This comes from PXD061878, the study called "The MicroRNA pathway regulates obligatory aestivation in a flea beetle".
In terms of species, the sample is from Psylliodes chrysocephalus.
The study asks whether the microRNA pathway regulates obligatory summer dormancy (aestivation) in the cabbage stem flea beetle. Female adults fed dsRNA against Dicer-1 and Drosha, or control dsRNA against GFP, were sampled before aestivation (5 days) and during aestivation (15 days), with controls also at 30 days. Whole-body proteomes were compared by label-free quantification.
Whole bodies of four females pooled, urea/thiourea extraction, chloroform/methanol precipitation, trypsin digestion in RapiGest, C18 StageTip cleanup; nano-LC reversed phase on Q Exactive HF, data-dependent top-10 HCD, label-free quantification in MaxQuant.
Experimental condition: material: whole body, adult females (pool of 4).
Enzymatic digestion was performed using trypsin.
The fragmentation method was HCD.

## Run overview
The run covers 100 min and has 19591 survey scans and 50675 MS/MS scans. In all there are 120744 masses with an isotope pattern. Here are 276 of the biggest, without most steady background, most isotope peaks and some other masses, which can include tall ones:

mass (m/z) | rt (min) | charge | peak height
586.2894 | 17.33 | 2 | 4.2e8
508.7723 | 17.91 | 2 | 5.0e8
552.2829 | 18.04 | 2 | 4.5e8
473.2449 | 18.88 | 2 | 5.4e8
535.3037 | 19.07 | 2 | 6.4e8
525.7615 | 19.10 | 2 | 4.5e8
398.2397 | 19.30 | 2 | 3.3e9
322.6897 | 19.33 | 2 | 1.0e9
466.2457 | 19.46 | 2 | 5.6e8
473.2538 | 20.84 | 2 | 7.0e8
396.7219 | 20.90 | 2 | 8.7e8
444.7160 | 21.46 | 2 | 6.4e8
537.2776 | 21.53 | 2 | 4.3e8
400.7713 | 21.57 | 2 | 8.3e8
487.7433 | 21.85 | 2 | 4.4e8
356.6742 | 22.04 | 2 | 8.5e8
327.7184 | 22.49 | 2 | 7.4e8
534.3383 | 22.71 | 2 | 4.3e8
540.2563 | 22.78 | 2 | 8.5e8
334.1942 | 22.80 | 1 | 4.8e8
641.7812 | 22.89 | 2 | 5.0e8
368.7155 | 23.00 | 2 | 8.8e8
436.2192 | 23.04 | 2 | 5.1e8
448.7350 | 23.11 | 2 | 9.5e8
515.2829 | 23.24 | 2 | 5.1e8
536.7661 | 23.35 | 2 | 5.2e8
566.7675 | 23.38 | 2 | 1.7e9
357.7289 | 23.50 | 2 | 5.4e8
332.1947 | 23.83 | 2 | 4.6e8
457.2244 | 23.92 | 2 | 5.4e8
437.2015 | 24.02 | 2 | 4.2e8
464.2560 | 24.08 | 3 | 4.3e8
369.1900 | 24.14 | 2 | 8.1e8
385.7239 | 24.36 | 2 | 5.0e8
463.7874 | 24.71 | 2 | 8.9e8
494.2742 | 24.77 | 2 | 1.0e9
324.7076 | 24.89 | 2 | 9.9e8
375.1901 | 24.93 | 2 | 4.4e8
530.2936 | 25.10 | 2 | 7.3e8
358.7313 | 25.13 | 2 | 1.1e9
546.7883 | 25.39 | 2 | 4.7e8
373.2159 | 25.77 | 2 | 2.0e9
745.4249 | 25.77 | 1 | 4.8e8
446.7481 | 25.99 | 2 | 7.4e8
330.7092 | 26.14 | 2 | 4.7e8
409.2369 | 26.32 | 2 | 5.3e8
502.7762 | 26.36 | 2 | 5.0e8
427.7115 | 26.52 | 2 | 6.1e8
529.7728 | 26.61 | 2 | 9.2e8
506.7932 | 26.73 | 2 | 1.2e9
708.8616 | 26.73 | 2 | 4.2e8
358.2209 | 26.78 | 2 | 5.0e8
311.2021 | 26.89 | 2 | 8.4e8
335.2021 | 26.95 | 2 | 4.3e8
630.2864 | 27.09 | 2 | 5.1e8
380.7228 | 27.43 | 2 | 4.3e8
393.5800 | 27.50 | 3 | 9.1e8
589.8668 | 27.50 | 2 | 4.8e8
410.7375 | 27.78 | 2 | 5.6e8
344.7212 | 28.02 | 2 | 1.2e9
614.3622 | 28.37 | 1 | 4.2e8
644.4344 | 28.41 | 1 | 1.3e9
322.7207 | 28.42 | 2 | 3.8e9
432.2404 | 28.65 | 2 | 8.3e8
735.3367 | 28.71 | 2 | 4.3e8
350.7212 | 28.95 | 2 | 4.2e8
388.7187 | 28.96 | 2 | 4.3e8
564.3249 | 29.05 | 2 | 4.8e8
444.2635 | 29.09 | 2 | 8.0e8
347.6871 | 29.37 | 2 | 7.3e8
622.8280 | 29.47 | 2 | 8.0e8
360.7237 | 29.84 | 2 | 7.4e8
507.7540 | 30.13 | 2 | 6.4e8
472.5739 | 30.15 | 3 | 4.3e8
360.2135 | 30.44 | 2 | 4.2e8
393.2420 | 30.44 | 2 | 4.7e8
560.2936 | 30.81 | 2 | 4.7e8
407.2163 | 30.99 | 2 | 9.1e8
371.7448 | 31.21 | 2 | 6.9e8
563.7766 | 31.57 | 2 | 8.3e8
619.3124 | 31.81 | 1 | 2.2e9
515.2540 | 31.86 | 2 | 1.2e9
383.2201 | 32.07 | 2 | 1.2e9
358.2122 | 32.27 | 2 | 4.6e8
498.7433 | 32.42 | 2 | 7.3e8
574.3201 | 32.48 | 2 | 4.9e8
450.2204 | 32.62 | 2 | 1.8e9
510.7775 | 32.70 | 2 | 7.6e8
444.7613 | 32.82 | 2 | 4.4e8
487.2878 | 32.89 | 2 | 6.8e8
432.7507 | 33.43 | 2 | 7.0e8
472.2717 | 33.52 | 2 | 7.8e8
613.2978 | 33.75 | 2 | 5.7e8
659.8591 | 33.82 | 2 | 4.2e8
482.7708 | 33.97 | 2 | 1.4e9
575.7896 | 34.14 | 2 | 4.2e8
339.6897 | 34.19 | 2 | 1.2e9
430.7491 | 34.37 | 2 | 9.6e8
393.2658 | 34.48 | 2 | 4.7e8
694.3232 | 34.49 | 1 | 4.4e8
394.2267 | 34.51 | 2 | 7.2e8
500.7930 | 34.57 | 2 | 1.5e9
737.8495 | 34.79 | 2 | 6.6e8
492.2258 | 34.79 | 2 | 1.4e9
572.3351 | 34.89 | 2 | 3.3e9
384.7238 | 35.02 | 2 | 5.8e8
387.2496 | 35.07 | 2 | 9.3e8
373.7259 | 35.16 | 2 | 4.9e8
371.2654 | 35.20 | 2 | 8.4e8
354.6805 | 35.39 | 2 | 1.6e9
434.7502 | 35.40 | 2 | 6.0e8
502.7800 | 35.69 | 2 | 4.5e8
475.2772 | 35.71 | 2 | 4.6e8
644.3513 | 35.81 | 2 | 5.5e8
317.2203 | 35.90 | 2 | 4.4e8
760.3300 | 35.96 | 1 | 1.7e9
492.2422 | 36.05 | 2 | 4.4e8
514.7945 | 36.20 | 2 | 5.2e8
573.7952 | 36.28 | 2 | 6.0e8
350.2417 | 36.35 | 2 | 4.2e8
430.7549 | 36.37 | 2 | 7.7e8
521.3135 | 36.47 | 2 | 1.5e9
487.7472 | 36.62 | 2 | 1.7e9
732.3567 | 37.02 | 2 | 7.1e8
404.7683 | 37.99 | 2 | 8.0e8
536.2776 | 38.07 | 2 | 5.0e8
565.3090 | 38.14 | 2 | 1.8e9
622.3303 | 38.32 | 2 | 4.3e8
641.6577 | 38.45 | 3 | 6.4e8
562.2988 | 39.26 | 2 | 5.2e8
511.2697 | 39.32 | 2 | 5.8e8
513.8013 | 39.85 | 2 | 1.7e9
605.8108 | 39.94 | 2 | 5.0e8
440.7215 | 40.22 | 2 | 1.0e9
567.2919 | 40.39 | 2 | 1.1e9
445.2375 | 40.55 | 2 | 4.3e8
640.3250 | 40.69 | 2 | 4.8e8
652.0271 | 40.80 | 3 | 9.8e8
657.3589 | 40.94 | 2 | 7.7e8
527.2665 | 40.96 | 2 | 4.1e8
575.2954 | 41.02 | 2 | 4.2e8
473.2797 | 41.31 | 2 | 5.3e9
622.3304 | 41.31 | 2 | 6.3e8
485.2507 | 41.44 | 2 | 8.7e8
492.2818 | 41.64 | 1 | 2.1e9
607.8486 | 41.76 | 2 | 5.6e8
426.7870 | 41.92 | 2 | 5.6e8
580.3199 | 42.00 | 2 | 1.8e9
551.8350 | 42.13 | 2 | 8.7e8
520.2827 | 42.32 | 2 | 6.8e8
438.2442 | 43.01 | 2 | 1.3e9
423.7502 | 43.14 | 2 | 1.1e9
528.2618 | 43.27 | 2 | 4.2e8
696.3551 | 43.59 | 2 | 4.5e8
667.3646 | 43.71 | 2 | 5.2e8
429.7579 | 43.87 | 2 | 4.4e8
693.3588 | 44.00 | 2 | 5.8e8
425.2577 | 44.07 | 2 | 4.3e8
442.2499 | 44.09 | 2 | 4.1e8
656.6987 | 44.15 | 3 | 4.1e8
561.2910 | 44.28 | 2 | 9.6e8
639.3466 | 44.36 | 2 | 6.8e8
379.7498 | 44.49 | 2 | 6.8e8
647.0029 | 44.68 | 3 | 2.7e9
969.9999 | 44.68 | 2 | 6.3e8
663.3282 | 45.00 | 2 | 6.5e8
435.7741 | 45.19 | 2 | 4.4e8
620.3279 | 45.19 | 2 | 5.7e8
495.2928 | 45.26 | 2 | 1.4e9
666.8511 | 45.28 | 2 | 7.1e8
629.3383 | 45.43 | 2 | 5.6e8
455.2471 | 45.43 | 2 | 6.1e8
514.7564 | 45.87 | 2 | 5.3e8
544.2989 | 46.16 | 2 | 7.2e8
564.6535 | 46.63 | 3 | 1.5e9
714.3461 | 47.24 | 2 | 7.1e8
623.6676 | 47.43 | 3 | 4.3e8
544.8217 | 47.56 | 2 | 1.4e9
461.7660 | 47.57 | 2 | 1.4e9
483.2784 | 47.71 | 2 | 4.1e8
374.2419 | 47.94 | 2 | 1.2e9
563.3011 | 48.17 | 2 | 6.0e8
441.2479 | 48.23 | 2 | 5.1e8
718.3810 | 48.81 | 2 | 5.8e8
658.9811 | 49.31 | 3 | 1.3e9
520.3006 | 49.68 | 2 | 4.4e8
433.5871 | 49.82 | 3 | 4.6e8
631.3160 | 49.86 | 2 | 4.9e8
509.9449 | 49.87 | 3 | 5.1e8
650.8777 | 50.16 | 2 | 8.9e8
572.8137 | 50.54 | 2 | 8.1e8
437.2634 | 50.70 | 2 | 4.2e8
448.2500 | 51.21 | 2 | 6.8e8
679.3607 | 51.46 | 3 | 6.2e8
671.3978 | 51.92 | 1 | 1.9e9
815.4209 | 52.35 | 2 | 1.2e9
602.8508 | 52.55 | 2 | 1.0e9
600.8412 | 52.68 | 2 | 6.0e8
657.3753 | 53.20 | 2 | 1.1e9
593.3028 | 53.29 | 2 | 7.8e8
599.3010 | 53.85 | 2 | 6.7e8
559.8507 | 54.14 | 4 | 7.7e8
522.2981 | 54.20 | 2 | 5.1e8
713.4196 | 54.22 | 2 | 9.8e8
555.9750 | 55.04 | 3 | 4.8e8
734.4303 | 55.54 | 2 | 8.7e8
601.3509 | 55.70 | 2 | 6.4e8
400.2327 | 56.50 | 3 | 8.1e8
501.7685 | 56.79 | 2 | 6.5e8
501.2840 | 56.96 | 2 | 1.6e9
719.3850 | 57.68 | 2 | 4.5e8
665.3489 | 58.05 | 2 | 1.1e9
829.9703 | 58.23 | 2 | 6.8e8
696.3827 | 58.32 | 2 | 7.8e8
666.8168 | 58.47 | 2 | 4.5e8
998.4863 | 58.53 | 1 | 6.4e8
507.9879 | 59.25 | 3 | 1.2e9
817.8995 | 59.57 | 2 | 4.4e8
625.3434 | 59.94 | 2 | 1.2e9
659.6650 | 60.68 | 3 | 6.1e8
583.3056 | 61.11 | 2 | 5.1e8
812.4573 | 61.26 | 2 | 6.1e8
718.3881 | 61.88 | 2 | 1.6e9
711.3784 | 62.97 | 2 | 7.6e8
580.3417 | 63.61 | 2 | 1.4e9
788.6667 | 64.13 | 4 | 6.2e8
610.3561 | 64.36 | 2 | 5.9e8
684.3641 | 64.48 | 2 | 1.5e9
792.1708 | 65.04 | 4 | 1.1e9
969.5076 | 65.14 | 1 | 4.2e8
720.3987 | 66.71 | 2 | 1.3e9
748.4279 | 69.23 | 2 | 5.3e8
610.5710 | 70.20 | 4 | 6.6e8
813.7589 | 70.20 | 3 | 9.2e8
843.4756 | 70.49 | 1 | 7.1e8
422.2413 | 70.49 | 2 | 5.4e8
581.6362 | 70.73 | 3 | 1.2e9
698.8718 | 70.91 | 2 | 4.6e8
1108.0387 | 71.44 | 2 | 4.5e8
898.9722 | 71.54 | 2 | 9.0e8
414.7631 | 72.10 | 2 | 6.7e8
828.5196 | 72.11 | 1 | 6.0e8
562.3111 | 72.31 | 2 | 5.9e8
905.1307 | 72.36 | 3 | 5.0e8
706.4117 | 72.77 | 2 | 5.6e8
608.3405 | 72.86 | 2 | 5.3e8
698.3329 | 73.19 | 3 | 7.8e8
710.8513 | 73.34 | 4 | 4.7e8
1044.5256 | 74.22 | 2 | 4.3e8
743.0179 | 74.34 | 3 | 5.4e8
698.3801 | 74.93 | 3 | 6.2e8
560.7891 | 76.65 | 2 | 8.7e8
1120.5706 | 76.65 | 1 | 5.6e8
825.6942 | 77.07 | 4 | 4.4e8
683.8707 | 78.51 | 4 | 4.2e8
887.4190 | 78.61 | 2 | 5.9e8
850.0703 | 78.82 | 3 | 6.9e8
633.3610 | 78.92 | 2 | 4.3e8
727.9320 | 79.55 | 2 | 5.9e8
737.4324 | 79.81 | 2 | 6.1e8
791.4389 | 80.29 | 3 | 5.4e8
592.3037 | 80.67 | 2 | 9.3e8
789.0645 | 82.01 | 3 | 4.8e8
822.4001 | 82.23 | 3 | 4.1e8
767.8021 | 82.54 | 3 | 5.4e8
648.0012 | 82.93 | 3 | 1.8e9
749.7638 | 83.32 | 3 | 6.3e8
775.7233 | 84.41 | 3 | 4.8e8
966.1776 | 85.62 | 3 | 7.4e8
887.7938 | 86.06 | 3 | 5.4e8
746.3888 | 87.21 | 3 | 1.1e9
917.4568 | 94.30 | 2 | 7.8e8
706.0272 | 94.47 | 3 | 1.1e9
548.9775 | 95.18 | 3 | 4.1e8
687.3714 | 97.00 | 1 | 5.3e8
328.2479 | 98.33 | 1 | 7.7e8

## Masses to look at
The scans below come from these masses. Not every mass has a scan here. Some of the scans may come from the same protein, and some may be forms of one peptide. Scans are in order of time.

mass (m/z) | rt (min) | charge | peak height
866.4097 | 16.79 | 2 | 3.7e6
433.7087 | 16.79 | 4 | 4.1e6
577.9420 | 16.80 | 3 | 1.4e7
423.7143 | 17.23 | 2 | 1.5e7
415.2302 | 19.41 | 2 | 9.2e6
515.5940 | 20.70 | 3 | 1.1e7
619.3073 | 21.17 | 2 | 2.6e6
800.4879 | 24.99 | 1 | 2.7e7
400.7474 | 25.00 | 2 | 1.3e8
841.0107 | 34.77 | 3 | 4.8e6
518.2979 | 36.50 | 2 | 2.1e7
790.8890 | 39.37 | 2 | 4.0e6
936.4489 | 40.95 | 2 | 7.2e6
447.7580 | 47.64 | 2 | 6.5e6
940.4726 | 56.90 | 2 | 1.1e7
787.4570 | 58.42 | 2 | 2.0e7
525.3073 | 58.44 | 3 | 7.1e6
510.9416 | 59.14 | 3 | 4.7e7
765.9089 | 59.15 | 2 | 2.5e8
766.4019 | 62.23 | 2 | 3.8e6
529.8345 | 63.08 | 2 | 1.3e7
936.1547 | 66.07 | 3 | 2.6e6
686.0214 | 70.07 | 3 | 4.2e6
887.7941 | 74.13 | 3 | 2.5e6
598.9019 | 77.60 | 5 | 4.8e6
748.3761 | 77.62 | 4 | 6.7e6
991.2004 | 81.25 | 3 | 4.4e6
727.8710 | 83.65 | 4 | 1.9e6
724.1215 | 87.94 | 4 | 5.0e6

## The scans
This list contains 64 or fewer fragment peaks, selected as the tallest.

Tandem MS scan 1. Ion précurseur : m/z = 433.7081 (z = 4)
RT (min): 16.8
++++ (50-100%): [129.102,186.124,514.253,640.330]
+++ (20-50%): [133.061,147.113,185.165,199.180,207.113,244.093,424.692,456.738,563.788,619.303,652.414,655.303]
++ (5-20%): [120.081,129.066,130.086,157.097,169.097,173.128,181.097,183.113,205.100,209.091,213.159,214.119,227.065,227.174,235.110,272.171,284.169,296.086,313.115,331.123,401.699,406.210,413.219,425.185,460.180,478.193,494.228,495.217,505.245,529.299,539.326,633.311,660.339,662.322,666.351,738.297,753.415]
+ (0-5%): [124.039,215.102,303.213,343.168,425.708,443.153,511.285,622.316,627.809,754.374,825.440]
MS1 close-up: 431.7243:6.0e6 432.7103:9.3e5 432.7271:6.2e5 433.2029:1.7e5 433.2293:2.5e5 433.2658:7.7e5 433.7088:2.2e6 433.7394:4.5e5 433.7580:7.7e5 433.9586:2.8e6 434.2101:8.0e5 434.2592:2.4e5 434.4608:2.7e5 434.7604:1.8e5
Sequences that fit:
1) DQSFQVDSGKPHC[+57.0215]VK (99%)
Peak labels:
ion	m/z
Imm-F	120.081
y1-H2O	129.102
y1-NH3	130.086
y1	147.113
internal-GK	186.124
internal-SF-CO	207.113
internal-VD	215.102
b2-NH3	227.065
internal-SF	235.110
b2	244.093
b3-H2O	313.115
b3	331.123
y9+++	343.168
y3	406.210
y7++	413.219
y8++	456.738
b4-H2O	460.180
b4	478.193
y9-H2O++	505.245
y9++	514.253
y10++	563.788
y11-NH3++	619.303
y11++	627.809
y5	640.330
b12-NH3++	655.303
y7	825.440

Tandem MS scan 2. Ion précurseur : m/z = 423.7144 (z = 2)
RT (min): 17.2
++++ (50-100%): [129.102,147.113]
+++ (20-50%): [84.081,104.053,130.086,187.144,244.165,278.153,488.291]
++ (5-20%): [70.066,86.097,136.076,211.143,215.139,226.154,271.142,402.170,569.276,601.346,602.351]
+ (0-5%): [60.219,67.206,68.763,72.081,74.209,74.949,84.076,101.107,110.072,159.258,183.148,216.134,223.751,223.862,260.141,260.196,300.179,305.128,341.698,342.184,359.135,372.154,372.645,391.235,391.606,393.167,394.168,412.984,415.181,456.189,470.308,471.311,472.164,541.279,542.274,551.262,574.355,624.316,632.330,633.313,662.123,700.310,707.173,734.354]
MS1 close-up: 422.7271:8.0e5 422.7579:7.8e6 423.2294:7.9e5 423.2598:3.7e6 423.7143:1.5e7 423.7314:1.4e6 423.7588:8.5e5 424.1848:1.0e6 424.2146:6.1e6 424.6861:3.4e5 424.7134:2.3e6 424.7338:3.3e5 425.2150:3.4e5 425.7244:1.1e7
Sequences that fit:
1) C[+39.9949]SKPIMK (40%)
Peak labels:
ion	m/z
Imm-P	70.066
Imm-K-NH3	84.081
Imm-L/I	86.097
Imm-K	101.107
Imm-M	104.053
y1-H2O	129.102
y1-NH3	130.086
y1	147.113
internal-PI-CO	183.148
internal-PI	211.143
internal-SK	216.134
internal-KP	226.154
y2-H2O	260.141
y2	278.153
y5-NH3++	300.179
internal-PIM	342.184
b3	359.135
y3	391.235
b4	456.189
y4	488.291
a5	541.279
b5-H2O	551.262
b5	569.276
b6	700.310

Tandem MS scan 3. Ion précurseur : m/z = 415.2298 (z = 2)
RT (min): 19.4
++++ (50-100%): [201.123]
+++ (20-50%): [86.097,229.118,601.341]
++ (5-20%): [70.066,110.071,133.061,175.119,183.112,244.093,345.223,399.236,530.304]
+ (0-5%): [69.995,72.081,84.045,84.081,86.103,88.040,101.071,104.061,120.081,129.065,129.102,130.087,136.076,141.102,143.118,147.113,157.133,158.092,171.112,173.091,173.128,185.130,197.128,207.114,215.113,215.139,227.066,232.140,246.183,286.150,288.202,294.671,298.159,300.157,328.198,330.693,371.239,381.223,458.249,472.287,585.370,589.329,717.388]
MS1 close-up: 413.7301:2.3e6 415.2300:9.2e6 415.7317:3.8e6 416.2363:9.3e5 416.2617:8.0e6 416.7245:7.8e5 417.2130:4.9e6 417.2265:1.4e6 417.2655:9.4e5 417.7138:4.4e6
Sequences that fit:
1) DLAGQGIR (65%)
Peak labels:
ion	m/z
Imm-Q-NH3	84.045
Imm-L/I	86.097
a1	88.040
Imm-Q	101.071
internal-AG	129.065
internal-GI-CO	143.118
internal-LA-CO	157.133
y1-NH3	158.092
internal-GI	171.112
y1	175.119
internal-LA	185.130
a2	201.123
b2	229.118
y2	288.202
b3	300.157
y3-NH3	328.198
y3	345.223
y5	530.304
y6	601.341

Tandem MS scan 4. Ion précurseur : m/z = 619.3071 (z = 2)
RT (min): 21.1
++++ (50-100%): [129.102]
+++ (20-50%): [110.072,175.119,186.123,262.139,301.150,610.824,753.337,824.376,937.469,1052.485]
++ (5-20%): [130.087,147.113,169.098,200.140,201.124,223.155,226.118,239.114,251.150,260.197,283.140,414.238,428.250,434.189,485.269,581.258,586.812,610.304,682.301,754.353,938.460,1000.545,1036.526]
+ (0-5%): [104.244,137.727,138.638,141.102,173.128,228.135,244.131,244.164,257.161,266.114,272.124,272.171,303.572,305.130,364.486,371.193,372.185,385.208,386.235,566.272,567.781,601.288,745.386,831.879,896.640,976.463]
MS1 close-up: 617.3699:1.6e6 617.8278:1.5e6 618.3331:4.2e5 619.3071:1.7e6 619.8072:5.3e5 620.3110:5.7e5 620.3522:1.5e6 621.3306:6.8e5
Sequences that fit:
1) GKDLAATFGDDK (99%)
Peak labels:
ion	m/z
y1-H2O	129.102
y1-NH3	130.087
y1	147.113
b2-NH3	169.098
b2	186.123
y2-H2O	244.131
y2	262.139
b3-H2O	283.140
b3	301.150
internal-DLAA	371.193
b4	414.238
internal-KDLA	428.250
y4	434.189
b5	485.269
y5	581.258
precursor-H2O++	610.304
y6	682.301
y7	753.337
y8	824.376
y9	937.469
b10	976.463
y10	1052.485

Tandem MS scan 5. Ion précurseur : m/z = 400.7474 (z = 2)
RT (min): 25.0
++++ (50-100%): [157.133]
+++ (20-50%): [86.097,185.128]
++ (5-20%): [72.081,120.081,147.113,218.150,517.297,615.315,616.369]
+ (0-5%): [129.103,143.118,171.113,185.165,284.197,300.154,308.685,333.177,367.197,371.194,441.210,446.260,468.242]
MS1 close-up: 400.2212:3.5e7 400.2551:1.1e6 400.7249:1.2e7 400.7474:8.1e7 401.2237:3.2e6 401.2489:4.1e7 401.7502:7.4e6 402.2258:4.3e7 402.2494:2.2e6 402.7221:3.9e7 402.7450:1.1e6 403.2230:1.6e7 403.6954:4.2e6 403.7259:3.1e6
Sequences that fit:
1) AIVALDAK (99%)
Peak labels:
ion	m/z
Imm-V	72.081
Imm-L/I	86.097
y1-H2O	129.103
internal-VA-CO	143.118
y1	147.113
a2	157.133
internal-VA	171.113
b2	185.128
y2	218.150
b3	284.197
internal-ALD	300.154
y6++	308.685
y3	333.177
internal-ALDA	371.194
y4	446.260
y5	517.297
y6	616.369

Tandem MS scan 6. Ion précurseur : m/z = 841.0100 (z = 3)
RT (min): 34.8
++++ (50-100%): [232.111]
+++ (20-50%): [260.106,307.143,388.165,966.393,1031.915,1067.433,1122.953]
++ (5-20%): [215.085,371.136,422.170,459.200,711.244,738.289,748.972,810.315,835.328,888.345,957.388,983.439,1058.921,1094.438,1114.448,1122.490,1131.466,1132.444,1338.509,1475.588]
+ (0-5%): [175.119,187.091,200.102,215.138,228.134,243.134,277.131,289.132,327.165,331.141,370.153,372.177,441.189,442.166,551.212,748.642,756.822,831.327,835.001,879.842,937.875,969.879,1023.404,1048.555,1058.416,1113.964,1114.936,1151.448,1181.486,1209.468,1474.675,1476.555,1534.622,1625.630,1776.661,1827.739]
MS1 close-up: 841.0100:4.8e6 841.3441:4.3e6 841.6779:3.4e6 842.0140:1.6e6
Sequences that fit:
1) C[+57.0215]VQAMGVNWHEDHFVC[+57.0215]EDC[+57.0215]K (99%)
Peak labels:
ion	m/z
internal-QA	200.102
internal-VQ	228.134
a2	232.111
b2	260.106
y2-H2O	289.132
y2	307.143
internal-QAM	331.141
b3-H2O	370.153
b3-NH3	371.136
b3	388.165
y3	422.170
b4-H2O	441.189
b4	459.200
y4	551.212
y5	711.244
y11++	738.289
y6	810.315
y12++	831.327
precursor-H2O+++	835.001
precursor-NH3+++	835.328
y13-NH3++	879.842
y13++	888.345
y14++	937.875
y7	957.388
y15++	966.393
y16-NH3++	1023.404
y16++	1031.915
y17-NH3++	1058.921
y17++	1067.433
y8	1094.438
y18-NH3++	1122.953
y18++	1131.466
y9	1209.468
y10	1338.509

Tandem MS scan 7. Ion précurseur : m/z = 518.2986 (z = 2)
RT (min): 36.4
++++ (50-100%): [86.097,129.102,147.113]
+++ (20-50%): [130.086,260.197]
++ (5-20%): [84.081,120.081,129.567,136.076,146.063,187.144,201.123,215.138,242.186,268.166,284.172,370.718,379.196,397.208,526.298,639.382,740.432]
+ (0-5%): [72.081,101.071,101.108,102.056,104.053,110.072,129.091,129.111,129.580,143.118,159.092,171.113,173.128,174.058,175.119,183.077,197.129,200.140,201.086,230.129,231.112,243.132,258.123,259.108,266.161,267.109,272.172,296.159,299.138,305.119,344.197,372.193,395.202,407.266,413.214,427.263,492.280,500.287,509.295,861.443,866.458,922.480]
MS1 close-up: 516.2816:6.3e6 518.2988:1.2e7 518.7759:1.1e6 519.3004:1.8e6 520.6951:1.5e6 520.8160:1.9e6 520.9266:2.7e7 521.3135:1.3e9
Sequences that fit:
1) [-17.0265]-QAITIIEHK (90%)
Peak labels:
ion	m/z
Imm-K-NH3	84.081
Imm-L/I	86.097
Imm-Q	101.071
Imm-K	101.108
Imm-E	102.056
Imm-H	110.072
y1-H2O	129.102
y1-NH3	130.086
y1	147.113
b2	183.077
internal-IT-CO	187.144
internal-IT-H2O	197.129
internal-IT	215.138
internal-IE	243.132
y2-H2O	266.161
internal-EH	267.109
a3	268.166
y2	284.172
b3	296.159
y6++	370.718
b4-H2O	379.196
y3-H2O	395.202
b4	397.208
y3	413.214
y7++	427.263
b5-H2O	492.280
precursor-H2O++	509.295
y4	526.298
y5	639.382
y6	740.432

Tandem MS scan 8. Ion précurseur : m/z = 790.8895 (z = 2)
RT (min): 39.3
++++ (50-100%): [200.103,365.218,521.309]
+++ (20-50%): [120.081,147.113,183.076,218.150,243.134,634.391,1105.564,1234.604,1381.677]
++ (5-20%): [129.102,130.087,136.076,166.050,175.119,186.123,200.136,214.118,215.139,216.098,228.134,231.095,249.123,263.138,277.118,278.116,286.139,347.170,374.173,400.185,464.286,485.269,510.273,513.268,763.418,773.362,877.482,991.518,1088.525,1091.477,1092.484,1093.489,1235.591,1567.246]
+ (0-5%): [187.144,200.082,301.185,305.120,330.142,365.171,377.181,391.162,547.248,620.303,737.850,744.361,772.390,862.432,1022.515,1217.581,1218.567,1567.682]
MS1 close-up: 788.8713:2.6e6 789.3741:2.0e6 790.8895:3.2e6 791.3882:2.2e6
Sequences that fit:
1) AQFENNNEIGVFAK (99%)
Peak labels:
ion	m/z
Imm-F	120.081
y1-H2O	129.102
y1-NH3	130.087
y1	147.113
b2-NH3	183.076
b2	200.103
internal-EI-CO	215.139
y2	218.150
internal-EI	243.134
internal-FE-CO	249.123
internal-FE	277.118
b3-NH3	330.142
b3	347.170
y3	365.218
internal-FEN	391.162
y4	464.286
y5	521.309
y6	634.391
y8	877.482
y9	991.518
y10	1105.564
y11-NH3	1217.581
y11	1234.604
y12	1381.677

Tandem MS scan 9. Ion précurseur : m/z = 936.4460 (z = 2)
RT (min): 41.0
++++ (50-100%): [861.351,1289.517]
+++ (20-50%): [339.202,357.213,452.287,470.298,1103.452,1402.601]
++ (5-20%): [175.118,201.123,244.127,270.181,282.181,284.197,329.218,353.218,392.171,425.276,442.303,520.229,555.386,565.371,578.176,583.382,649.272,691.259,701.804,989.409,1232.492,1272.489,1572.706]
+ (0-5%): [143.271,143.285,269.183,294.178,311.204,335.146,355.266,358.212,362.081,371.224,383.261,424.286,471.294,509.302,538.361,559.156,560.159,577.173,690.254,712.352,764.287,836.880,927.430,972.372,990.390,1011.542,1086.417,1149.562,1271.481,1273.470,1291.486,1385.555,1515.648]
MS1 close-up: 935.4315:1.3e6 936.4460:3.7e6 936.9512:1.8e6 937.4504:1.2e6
Sequences that fit:
1) LSVGLIGENQPDEQGC[+57.0215]R (99%)
Peak labels:
ion	m/z
y1	175.118
b2	201.123
internal-SVG	244.127
internal-VGL	270.181
b3-H2O	282.181
internal-GLI	284.197
a4	329.218
y2	335.146
b4-H2O	339.202
b4	357.213
y3	392.171
a5	442.303
b5-H2O	452.287
b5	470.298
y4	520.229
a6	555.386
b6-H2O	565.371
b6	583.382
y5	649.272
y12++	701.804
y7	861.351
y8	989.409
b10	1011.542
y9-NH3	1086.417
y9	1103.452
y10	1232.492
y11-NH3	1272.489
y11	1289.517
y12	1402.601
y14	1572.706

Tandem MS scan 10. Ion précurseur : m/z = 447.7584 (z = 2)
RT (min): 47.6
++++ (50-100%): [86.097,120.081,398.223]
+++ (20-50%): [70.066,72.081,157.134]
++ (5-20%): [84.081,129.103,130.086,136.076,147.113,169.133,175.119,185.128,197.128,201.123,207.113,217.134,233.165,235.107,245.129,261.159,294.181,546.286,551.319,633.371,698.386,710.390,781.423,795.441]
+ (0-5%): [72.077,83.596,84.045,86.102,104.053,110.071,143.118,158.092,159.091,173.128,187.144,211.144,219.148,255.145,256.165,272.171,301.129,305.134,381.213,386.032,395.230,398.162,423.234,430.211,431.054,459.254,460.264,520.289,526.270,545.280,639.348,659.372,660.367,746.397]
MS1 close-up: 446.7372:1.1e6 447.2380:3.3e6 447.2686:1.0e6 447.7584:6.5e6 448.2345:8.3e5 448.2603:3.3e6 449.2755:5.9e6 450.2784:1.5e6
Sequences that fit:
1) VPFGLSFK (99%)
Peak labels:
ion	m/z
Imm-P	70.066
Imm-V	72.081
Imm-K-NH3	84.081
Imm-L/I	86.097
Imm-F	120.081
y1-H2O	129.103
y1-NH3	130.086
y1	147.113
a2	169.133
internal-LS-CO	173.128
b2	197.128
internal-LS	201.123
internal-SF-CO	207.113
internal-PF-CO	217.134
internal-SF	235.107
internal-PF	245.129
y2	294.181
y3	381.213
y7++	398.223
y5	551.319
y6	698.386
y7	795.441

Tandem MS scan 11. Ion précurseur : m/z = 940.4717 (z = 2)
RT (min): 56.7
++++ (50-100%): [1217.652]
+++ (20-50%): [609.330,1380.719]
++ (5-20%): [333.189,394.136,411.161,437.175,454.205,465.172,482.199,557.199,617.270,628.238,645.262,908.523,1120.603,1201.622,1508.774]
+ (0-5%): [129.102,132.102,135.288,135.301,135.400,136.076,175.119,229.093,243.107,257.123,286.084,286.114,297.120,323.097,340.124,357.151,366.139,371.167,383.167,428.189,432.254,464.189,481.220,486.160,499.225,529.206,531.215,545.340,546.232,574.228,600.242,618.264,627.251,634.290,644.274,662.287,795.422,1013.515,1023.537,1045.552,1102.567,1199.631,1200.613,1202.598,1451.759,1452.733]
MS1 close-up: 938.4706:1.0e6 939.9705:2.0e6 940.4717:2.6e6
Sequences that fit: no peptide assigned

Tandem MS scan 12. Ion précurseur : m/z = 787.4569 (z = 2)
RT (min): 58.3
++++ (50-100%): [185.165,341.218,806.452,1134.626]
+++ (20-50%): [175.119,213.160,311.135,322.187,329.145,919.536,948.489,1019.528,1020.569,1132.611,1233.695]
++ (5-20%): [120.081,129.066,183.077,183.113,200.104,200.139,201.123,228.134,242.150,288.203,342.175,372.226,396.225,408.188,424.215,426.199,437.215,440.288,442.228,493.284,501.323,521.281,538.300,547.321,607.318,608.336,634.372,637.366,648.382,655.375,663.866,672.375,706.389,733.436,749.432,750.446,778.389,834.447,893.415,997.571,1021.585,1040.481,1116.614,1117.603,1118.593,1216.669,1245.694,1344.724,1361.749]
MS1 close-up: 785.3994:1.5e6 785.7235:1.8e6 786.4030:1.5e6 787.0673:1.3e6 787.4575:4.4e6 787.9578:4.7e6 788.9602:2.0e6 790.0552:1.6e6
Sequences that fit:
1) VIQVNTIGTFNVIR (99%)
Peak labels:
ion	m/z
Imm-F	120.081
y1	175.119
a2	185.165
internal-QV-CO	200.139
b2	213.160
internal-QV	228.134
internal-IQ	242.150
y2	288.203
b3	341.218
internal-QVN	342.175
b4	440.288
b6-H2O	637.366
y5	648.382
b6	655.375
y12-H2O++	672.375
y6	749.432
b7-H2O	750.446
y7	806.452
y8	919.536
y10-H2O	1116.614
y10-NH3	1117.603
y10	1134.626
y11-NH3	1216.669
y11	1233.695
y12-NH3	1344.724
y12	1361.749
Probable co-eluting peptide: EAQILANGAVGIDFR (2+, m/z 787.42): y2 322.187, b3 329.145, y3 437.215, b4 442.228, y5 607.318, y6 706.389, y8 834.447, y9 948.489, y10 1019.528, y11 1132.611, y12 1245.694

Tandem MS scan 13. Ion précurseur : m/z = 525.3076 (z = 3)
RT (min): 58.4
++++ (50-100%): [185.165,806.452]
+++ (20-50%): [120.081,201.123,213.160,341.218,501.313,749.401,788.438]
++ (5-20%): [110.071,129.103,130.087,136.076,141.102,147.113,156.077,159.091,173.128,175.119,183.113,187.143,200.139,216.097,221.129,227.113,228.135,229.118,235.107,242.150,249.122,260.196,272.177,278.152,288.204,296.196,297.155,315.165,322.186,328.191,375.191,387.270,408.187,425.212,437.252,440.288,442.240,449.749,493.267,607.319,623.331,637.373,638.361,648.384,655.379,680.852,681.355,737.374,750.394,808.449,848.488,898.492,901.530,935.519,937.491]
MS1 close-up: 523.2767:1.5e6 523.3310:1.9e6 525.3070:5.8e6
Same neutral mass as scan 12, at another charge and at about the same time. Shared peaks include that scan's b2, b3, b4, b6, y1, y2, y5 and y7.
Sequences that fit:
1) VIQVNTIGTFNVIR (99%)
Peak labels:
ion	m/z
Imm-F	120.081
y1	175.119
a2	185.165
internal-QV-CO	200.139
b2	213.160
internal-NT	216.097
internal-TF-CO	221.129
internal-QV	228.135
internal-IQ	242.150
internal-TF	249.122
y2	288.204
internal-VNT-H2O	297.155
internal-VNT	315.165
b3	341.218
y3	387.270
b4	440.288
y4	501.313
b6-H2O	637.373
y5	648.384
b6	655.379
y7-H2O	788.438
y7	806.452
b8-NH3	808.449
y8-H2O	901.530

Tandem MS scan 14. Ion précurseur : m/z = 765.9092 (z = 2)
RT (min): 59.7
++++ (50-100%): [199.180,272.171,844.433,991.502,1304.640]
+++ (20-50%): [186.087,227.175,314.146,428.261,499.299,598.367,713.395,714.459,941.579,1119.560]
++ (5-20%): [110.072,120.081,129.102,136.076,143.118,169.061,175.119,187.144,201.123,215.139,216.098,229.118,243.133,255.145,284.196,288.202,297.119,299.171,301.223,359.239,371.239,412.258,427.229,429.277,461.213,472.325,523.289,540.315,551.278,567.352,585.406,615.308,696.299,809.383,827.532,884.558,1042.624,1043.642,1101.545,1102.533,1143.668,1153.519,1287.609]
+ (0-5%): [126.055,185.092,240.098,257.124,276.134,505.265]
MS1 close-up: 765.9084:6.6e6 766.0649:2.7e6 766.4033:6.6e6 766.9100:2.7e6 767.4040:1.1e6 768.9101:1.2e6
Sequences that fit:
1) LIGQQFMDVAGVPR (99%)
Peak labels:
ion	m/z
Imm-F	120.081
y1	175.119
internal-GQ	186.087
a2	199.180
b2	227.175
y2-NH3	255.145
internal-QQ	257.124
y2	272.171
internal-QF	276.134
b3	284.196
internal-IGQ	299.171
internal-GQQ	314.146
y3	371.239
b4	412.258
internal-IGQQ	427.229
y4	428.261
internal-GQQF	461.213
y5	499.299
b5-NH3	523.289
b5	540.315
y10-H2O++	551.278
y6	598.367
y11-H2O++	615.308
y7	713.395
y8	844.433
y9	991.502
y10-H2O	1101.545
y10-NH3	1102.533
y10	1119.560
y12-NH3	1287.609
y12	1304.640

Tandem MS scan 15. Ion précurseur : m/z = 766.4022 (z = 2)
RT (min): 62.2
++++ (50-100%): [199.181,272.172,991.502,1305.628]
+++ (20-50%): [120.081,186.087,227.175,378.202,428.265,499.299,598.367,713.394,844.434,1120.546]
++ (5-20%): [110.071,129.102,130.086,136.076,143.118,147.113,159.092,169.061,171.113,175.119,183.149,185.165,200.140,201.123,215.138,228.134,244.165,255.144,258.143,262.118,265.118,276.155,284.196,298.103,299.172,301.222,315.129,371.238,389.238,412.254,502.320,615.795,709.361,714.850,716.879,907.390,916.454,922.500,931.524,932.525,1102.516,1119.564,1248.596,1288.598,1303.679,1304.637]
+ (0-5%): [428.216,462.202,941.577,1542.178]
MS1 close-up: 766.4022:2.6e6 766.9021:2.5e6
Relative to scan 14, this peptide measures about 0.99 Da heavier. Recurring here: scan 14's y2, y3, y4, y5, y6, y7, y8 and y9. Shifted by that mass: scan 14's y10 to 1120.546, y12 to 1305.628.
Sequences that fit:
1) LIGQQ[+0.9840]FMDVAGVPR (98%)
Peak labels:
ion	m/z
Imm-F	120.081
internal-IG-CO	143.118
internal-IG	171.113
y1	175.119
internal-GQ	186.087
a2	199.181
b2	227.175
internal-VAG	228.134
y2-NH3	255.144
y2	272.172
b3	284.196
internal-IGQ	299.172
internal-GQQ[+0.9840]	315.129
y3	371.238
b4	412.254
internal-IGQQ[+0.9840]	428.216
y4	428.265
y5	499.299
y6	598.367
y11-H2O++	615.795
y7	713.394
y8	844.434
y9	991.502
y10	1120.546
y11	1248.596
y12-NH3	1288.598
y12	1305.628

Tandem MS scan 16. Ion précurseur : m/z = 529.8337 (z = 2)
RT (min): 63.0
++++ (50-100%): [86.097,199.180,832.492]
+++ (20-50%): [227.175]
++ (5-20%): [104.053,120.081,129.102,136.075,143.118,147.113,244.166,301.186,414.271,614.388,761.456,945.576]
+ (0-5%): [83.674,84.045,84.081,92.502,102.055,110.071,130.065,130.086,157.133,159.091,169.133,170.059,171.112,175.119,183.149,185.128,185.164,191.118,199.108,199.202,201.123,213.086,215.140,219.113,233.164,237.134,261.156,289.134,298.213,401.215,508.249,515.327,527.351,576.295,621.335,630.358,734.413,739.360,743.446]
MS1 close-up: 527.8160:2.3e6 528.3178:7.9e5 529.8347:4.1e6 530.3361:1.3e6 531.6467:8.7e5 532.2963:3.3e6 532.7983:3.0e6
Sequences that fit:
1) ILAFSLLGPK (99%)
Peak labels:
ion	m/z
Imm-K-NH3	84.081
Imm-L/I	86.097
Imm-F	120.081
y1-H2O	129.102
y1-NH3	130.086
internal-LG-CO	143.118
y1	147.113
internal-LA-CO	157.133
internal-LG	171.112
internal-LA	185.128
internal-AF-CO	191.118
a2	199.180
internal-SL	201.123
internal-AF	219.113
b2	227.175
y2	244.166
b3	298.213
y3	301.186
y4	414.271
y5	527.351
y6	614.388
y7-H2O	743.446
y7	761.456
y8	832.492
y9	945.576

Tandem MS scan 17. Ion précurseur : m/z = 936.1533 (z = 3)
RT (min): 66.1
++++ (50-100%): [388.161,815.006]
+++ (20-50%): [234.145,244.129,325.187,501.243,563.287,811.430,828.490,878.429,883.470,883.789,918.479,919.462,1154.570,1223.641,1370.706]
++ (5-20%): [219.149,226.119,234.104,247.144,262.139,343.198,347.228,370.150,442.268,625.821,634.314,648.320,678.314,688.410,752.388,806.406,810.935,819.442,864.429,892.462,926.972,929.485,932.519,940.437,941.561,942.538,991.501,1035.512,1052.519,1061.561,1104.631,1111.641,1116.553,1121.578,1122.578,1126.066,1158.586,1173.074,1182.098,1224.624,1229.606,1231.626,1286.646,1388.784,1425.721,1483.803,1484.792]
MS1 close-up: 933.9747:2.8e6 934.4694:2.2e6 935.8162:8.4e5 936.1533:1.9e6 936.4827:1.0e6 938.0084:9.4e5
Sequences that fit:
1) QAPASHITFVNTIGTLYLSESLNSNK as its M+1 isotope (85%)
Peak labels:
ion	m/z
y2-NH3	244.129
b12-NH3++	625.821
b12++	634.314
b8	806.406
y15-H2O++	811.430
y8	878.429
y17-NH3++	918.479
y17++	926.972
y9	991.501
b10-NH3	1035.512
y10	1154.570
y13	1425.721

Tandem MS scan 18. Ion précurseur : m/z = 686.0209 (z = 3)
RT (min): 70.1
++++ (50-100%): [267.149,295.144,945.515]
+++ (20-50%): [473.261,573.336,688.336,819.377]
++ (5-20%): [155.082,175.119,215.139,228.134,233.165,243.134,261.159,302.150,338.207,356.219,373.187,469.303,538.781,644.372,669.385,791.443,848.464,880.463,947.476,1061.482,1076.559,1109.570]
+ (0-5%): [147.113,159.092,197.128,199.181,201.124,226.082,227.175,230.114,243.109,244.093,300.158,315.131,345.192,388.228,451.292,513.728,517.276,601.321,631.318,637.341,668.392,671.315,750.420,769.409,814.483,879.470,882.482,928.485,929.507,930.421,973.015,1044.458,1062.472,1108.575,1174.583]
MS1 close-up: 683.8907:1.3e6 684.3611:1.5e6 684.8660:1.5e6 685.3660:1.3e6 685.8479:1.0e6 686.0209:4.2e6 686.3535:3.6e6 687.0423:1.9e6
Sequences that fit:
1) EILLVQDALNQMGNENVR (99%)
Peak labels:
ion	m/z
y1	175.119
a2	215.139
b2	243.134
internal-DAL	300.158
internal-QDA	315.131
b3-H2O	338.207
b3	356.219
y3	388.228
b4-H2O	451.292
b4	469.303
y4	517.276
y5	631.318
y6-NH3	671.315
y6	688.336
y7	819.377
b8	882.482
y8-NH3	930.421
y9-NH3	1044.458
y9	1061.482
y10	1174.583

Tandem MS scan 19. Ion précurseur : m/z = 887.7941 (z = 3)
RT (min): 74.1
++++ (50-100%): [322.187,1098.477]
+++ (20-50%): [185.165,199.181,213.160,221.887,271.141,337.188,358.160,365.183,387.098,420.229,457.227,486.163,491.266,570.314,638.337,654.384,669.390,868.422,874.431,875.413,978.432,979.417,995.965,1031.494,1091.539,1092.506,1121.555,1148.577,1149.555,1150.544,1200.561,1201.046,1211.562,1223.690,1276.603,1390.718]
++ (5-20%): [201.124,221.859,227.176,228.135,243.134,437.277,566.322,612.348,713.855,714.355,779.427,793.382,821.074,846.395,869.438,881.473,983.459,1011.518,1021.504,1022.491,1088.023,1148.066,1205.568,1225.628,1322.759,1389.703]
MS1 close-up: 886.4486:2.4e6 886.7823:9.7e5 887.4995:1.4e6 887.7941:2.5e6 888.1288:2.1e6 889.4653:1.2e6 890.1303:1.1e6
Sequences that fit:
1) VIDELVKPLTDVQIDDTEFAC[+57.0215]LK (99%)
Peak labels:
ion	m/z
a2	185.165
b2	213.160
internal-IDE	358.160
y3	420.229
b4	457.227
y4	491.266
b5	570.314
b11++	612.348
y5	638.337
b6	669.390
y7	868.422
y8	983.459
y9	1098.477
y10	1211.562
b11	1223.690
b12	1322.759

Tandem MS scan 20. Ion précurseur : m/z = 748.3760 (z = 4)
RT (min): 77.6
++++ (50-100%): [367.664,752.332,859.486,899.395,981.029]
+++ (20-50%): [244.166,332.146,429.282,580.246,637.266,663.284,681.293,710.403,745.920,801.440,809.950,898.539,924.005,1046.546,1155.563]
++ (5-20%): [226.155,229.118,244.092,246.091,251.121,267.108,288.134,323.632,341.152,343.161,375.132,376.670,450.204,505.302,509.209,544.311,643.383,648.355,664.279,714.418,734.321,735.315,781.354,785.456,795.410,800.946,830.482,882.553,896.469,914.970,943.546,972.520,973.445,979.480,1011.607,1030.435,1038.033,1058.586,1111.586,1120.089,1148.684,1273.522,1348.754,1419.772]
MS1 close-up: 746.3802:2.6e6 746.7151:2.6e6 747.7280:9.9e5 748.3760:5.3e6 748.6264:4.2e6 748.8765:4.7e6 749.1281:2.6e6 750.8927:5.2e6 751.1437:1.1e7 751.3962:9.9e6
Sequences that fit:
1) HEAGNATAFMNEVQAAAEHLLAAVDGKPK (99%)
Peak labels:
ion	m/z
y2-H2O	226.155
internal-EV	229.118
internal-NE	244.092
y2	244.166
internal-MN	246.091
b2	267.108
b7-H2O++	332.146
b7++	341.152
internal-NEV	343.161
b8-H2O++	367.664
internal-MNE	375.132
b8++	376.670
y4	429.282
b9++	450.204
b5	509.209
y5	544.311
b6	580.246
b12++	637.266
y6	643.383
b7-H2O	663.284
b7-NH3	664.279
b7	681.293
y14++	710.403
y7	714.418
b8-H2O	734.321
b8-NH3	735.315
y15++	745.920
b8	752.332
y8	785.456
y16-H2O++	800.946
y16-NH3++	801.440
y16++	809.950
y17++	859.486
y9	898.539
b9	899.395
y18++	924.005
y19-NH3++	972.520
y19++	981.029
y10	1011.607
b10	1030.435
y20-NH3++	1038.033
y20++	1046.546
y21-NH3++	1111.586
y21++	1120.089
y11	1148.684
b12	1273.522
y13	1348.754
y14	1419.772

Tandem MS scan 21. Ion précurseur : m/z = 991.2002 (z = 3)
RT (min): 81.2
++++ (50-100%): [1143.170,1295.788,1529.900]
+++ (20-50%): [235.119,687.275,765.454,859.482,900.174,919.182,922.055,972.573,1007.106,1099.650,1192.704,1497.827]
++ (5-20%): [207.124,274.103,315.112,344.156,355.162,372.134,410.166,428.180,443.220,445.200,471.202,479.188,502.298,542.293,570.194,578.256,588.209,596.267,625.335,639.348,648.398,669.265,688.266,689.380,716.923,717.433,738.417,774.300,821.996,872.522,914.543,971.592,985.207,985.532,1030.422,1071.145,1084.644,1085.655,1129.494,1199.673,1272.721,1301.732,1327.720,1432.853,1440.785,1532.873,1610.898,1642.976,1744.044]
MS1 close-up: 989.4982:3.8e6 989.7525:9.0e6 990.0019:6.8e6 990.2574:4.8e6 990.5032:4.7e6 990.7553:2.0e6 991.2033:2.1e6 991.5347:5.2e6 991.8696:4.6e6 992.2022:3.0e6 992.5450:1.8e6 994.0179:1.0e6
Sequences that fit:
1) TDGPGC[+57.0215]VSGQAVVTIPHPLILGIVNAVMR (99%)
Peak labels:
ion	m/z
internal-PH-CO	207.124
internal-PH	235.119
b3	274.103
internal-PGC[+57.0215]	315.112
internal-SGQA	344.156
internal-GPGC[+57.0215]	372.134
b5-H2O	410.166
b5	428.180
b6-H2O	570.194
b6	588.209
y12++	648.398
b7-H2O	669.265
b7	687.275
y6	689.380
y13++	716.923
y14++	765.454
b8	774.300
y15++	821.996
y8	859.482
y16++	872.522
y26+++	900.174
y27+++	919.182
y17++	922.055
y18++	971.592
y9	972.573
precursor-H2O+++	985.207
precursor-NH3+++	985.532
y19++	1007.106
b11	1030.422
y20++	1071.145
y10	1085.655
y21++	1099.650
b12	1129.494
y22++	1143.170
y23++	1192.704
y24++	1272.721
y12	1295.788
y13	1432.853
y14	1529.900
y15	1642.976
y16	1744.044
Probable co-eluting peptide: GDTVLGIQDGIEGLLAGNIK (2+, m/z 992.04): y5 502.298, y11 1084.644, y13 1327.720, y15 1497.827

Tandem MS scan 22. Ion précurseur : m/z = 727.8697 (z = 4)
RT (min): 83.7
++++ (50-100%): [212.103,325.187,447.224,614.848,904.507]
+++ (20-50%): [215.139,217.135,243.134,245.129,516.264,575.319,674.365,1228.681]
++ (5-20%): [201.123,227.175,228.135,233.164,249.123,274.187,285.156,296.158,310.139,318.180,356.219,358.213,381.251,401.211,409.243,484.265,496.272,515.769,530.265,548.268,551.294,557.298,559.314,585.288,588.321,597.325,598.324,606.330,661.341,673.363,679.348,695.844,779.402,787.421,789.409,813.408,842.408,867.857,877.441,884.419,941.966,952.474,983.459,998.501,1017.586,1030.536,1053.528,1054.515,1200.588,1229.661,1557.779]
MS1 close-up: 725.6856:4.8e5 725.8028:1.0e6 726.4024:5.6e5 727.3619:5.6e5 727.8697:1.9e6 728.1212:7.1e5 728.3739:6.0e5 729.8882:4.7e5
Sequences that fit:
1) LGNPDEFAHLVQSIIEN[+0.9840]PM[+15.9949]LNGEVVR (30%)
2) LGNPDEFAHLVQSIIENPM[+15.9949]LNGEVVR as its M+1 isotope (15%)
3) LGNPDEFAHLVQSIIENPM[+15.9949]LN[+0.9840]GEVVR (10%)
Either deamidation, or the instrument picked a heavier isotope.
Peak labels (best match):
ion	m/z
y2	274.187
b3	285.156
y9++	515.769
y5	559.314
y6	673.363
b13-H2O++	695.844
y9	1030.536

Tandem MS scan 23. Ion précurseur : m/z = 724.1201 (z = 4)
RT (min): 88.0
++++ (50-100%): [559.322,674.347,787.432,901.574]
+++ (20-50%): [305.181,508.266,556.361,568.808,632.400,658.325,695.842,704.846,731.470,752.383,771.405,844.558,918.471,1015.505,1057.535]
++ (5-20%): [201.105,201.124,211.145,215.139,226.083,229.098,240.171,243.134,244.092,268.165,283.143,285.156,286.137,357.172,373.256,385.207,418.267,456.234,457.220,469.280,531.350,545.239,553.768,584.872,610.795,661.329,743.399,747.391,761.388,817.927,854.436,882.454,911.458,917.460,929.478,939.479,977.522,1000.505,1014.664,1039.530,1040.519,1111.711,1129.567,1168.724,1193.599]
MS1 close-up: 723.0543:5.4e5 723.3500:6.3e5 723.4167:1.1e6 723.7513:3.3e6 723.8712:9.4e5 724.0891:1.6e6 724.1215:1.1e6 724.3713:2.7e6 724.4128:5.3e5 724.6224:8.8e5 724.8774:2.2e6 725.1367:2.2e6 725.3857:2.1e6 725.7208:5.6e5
Sequences that fit:
1) LGNPDEFAHLVQSIIENPMLN[+0.9840]GEVVR as its M+1 isotope (90%)
Peak labels:
ion	m/z
internal-SI	201.124
internal-IE-CO	215.139
internal-EN-H2O	226.083
internal-IE	243.134
internal-EN	244.092
b3	285.156
internal-LN[+0.9840]G	286.137
y3	373.256
internal-GEVV	385.207
y9++	508.266
y5	559.322
b12++	661.329
y6	674.347
b13-H2O++	695.842
b13++	704.846
b14-H2O++	752.383
b14++	761.388
y7	787.432
b15++	817.927
b16++	882.454
y8	918.471
b17++	939.479
y10	1129.567
b11	1193.599

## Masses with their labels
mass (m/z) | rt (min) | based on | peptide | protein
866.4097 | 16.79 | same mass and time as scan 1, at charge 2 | DQSFQVDSGKPHC[+57.0215]VK | LIM zinc-binding domain-containing protein (A0A9P0CZL9)
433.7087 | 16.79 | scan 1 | DQSFQVDSGKPHC[+57.0215]VK | LIM zinc-binding domain-containing protein (A0A9P0CZL9)
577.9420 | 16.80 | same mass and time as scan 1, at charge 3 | DQSFQVDSGKPHC[+57.0215]VK | LIM zinc-binding domain-containing protein (A0A9P0CZL9)
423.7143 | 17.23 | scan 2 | C[+39.9949]SKPIMK (only a guess) | LIM zinc-binding domain-containing protein (A0A9P0CZL9), if the peptide is right
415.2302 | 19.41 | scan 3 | DLAGQGIR (uncertain) | 3-hydroxyacyl-CoA dehydrogenase type-2 (A0A9P0D7C0), if the peptide is right
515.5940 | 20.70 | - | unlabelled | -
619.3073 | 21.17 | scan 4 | GKDLAATFGDDK | 3-hydroxyacyl-CoA dehydrogenase type-2 (A0A9P0D7C0)
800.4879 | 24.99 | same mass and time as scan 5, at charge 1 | AIVALDAK | LIM zinc-binding domain-containing protein (A0A9P0CZL9)
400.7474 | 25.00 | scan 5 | AIVALDAK | LIM zinc-binding domain-containing protein (A0A9P0CZL9)
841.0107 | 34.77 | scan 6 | C[+57.0215]VQAMGVNWHEDHFVC[+57.0215]EDC[+57.0215]K | LIM zinc-binding domain-containing protein (A0A9P0CZL9)
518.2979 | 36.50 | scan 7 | [-17.0265]-QAITIIEHK | Caprin-1 dimerization domain-containing protein (A0A9P0G6I3)
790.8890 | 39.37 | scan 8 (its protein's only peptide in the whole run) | AQFENNNEIGVFAK | EIF6 (rests on one peptide)
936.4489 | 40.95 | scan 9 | LSVGLIGENQPDEQGC[+57.0215]R | 3-hydroxyacyl-CoA dehydrogenase type-2 (A0A9P0D7C0)
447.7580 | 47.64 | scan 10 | VPFGLSFK | Sensory neuron membrane protein 1 (A0A9P0CQ56)
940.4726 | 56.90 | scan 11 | unlabelled | -
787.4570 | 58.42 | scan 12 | VIQVNTIGTFNVIR | 3-hydroxyacyl-CoA dehydrogenase type-2 (A0A9P0D7C0)
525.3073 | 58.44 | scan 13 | VIQVNTIGTFNVIR | 3-hydroxyacyl-CoA dehydrogenase type-2 (A0A9P0D7C0)
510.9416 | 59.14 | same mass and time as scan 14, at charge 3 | LIGQQFMDVAGVPR | LIM zinc-binding domain-containing protein (A0A9P0CZL9)
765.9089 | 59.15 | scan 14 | LIGQQFMDVAGVPR | LIM zinc-binding domain-containing protein (A0A9P0CZL9)
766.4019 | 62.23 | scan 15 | LIGQQ[+0.9840]FMDVAGVPR | LIM zinc-binding domain-containing protein (A0A9P0CZL9)
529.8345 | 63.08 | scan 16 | ILAFSLLGPK | Sensory neuron membrane protein 1 (A0A9P0CQ56)
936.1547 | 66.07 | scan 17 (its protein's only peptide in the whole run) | QAPASHITFVNTIGTLYLSESLNSNK as its M+1 isotope | TBC1 domain family member 15 (A0A9P0GLM6) (rests on one peptide)
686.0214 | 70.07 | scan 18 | EILLVQDALNQMGNENVR | Caprin-1 dimerization domain-containing protein (A0A9P0G6I3)
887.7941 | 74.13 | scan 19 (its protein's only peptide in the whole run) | VIDELVKPLTDVQIDDTEFAC[+57.0215]LK | Hepatocyte nuclear factor 4 (A0A9P0G8S5) (rests on one peptide)
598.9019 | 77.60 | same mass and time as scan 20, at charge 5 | HEAGNATAFMNEVQAAAEHLLAAVDGKPK | Caprin-1 dimerization domain-containing protein (A0A9P0G6I3)
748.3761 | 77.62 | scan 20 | HEAGNATAFMNEVQAAAEHLLAAVDGKPK | Caprin-1 dimerization domain-containing protein (A0A9P0G6I3)
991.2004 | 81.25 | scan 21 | TDGPGC[+57.0215]VSGQAVVTIPHPLILGIVNAVMR | Sensory neuron membrane protein 1 (A0A9P0CQ56)
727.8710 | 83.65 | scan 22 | LGNPDEFAHLVQSIIEN[+0.9840]PM[+15.9949]LNGEVVR (only a guess) | 3-hydroxyacyl-CoA dehydrogenase type-2 (A0A9P0D7C0), if the peptide is right
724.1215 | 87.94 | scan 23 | LGNPDEFAHLVQSIIENPMLN[+0.9840]GEVVR as its M+1 isotope | 3-hydroxyacyl-CoA dehydrogenase type-2 (A0A9P0D7C0)

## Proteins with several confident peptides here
- Scans 1, 5, 6, 14 and 15: 4 peptides of LIM zinc-binding domain-containing protein (PSYICH_LOCUS11927, A0A9P0CZL9). These scans cover residues 91-110, 113-126, 150-157 and 175-189 of its 190 residues. Scan 2 may belong here too.
- Scans 4, 9, 12, 13 and 23: 4 peptides of 3-hydroxyacyl-CoA dehydrogenase type-2 (PSYICH_LOCUS13078, A0A9P0D7C0). These scans cover residues 92-103, 163-193 and 273-298 of its 307 residues. Scans 3 and 22 may belong here too.
- Scans 7, 18 and 20: 3 peptides of Caprin-1 dimerization domain-containing protein (PSYICH_LOCUS4704, A0A9P0G6I3). These scans cover residues 31-39, 123-140 and 172-200 of its 484 residues.
- Scans 10, 16 and 21: 3 peptides of Sensory neuron membrane protein 1 (PSYICH_LOCUS4898, A0A9P0CQ56). These scans cover residues 17-24, 81-109 and 177-186 of its 478 residues.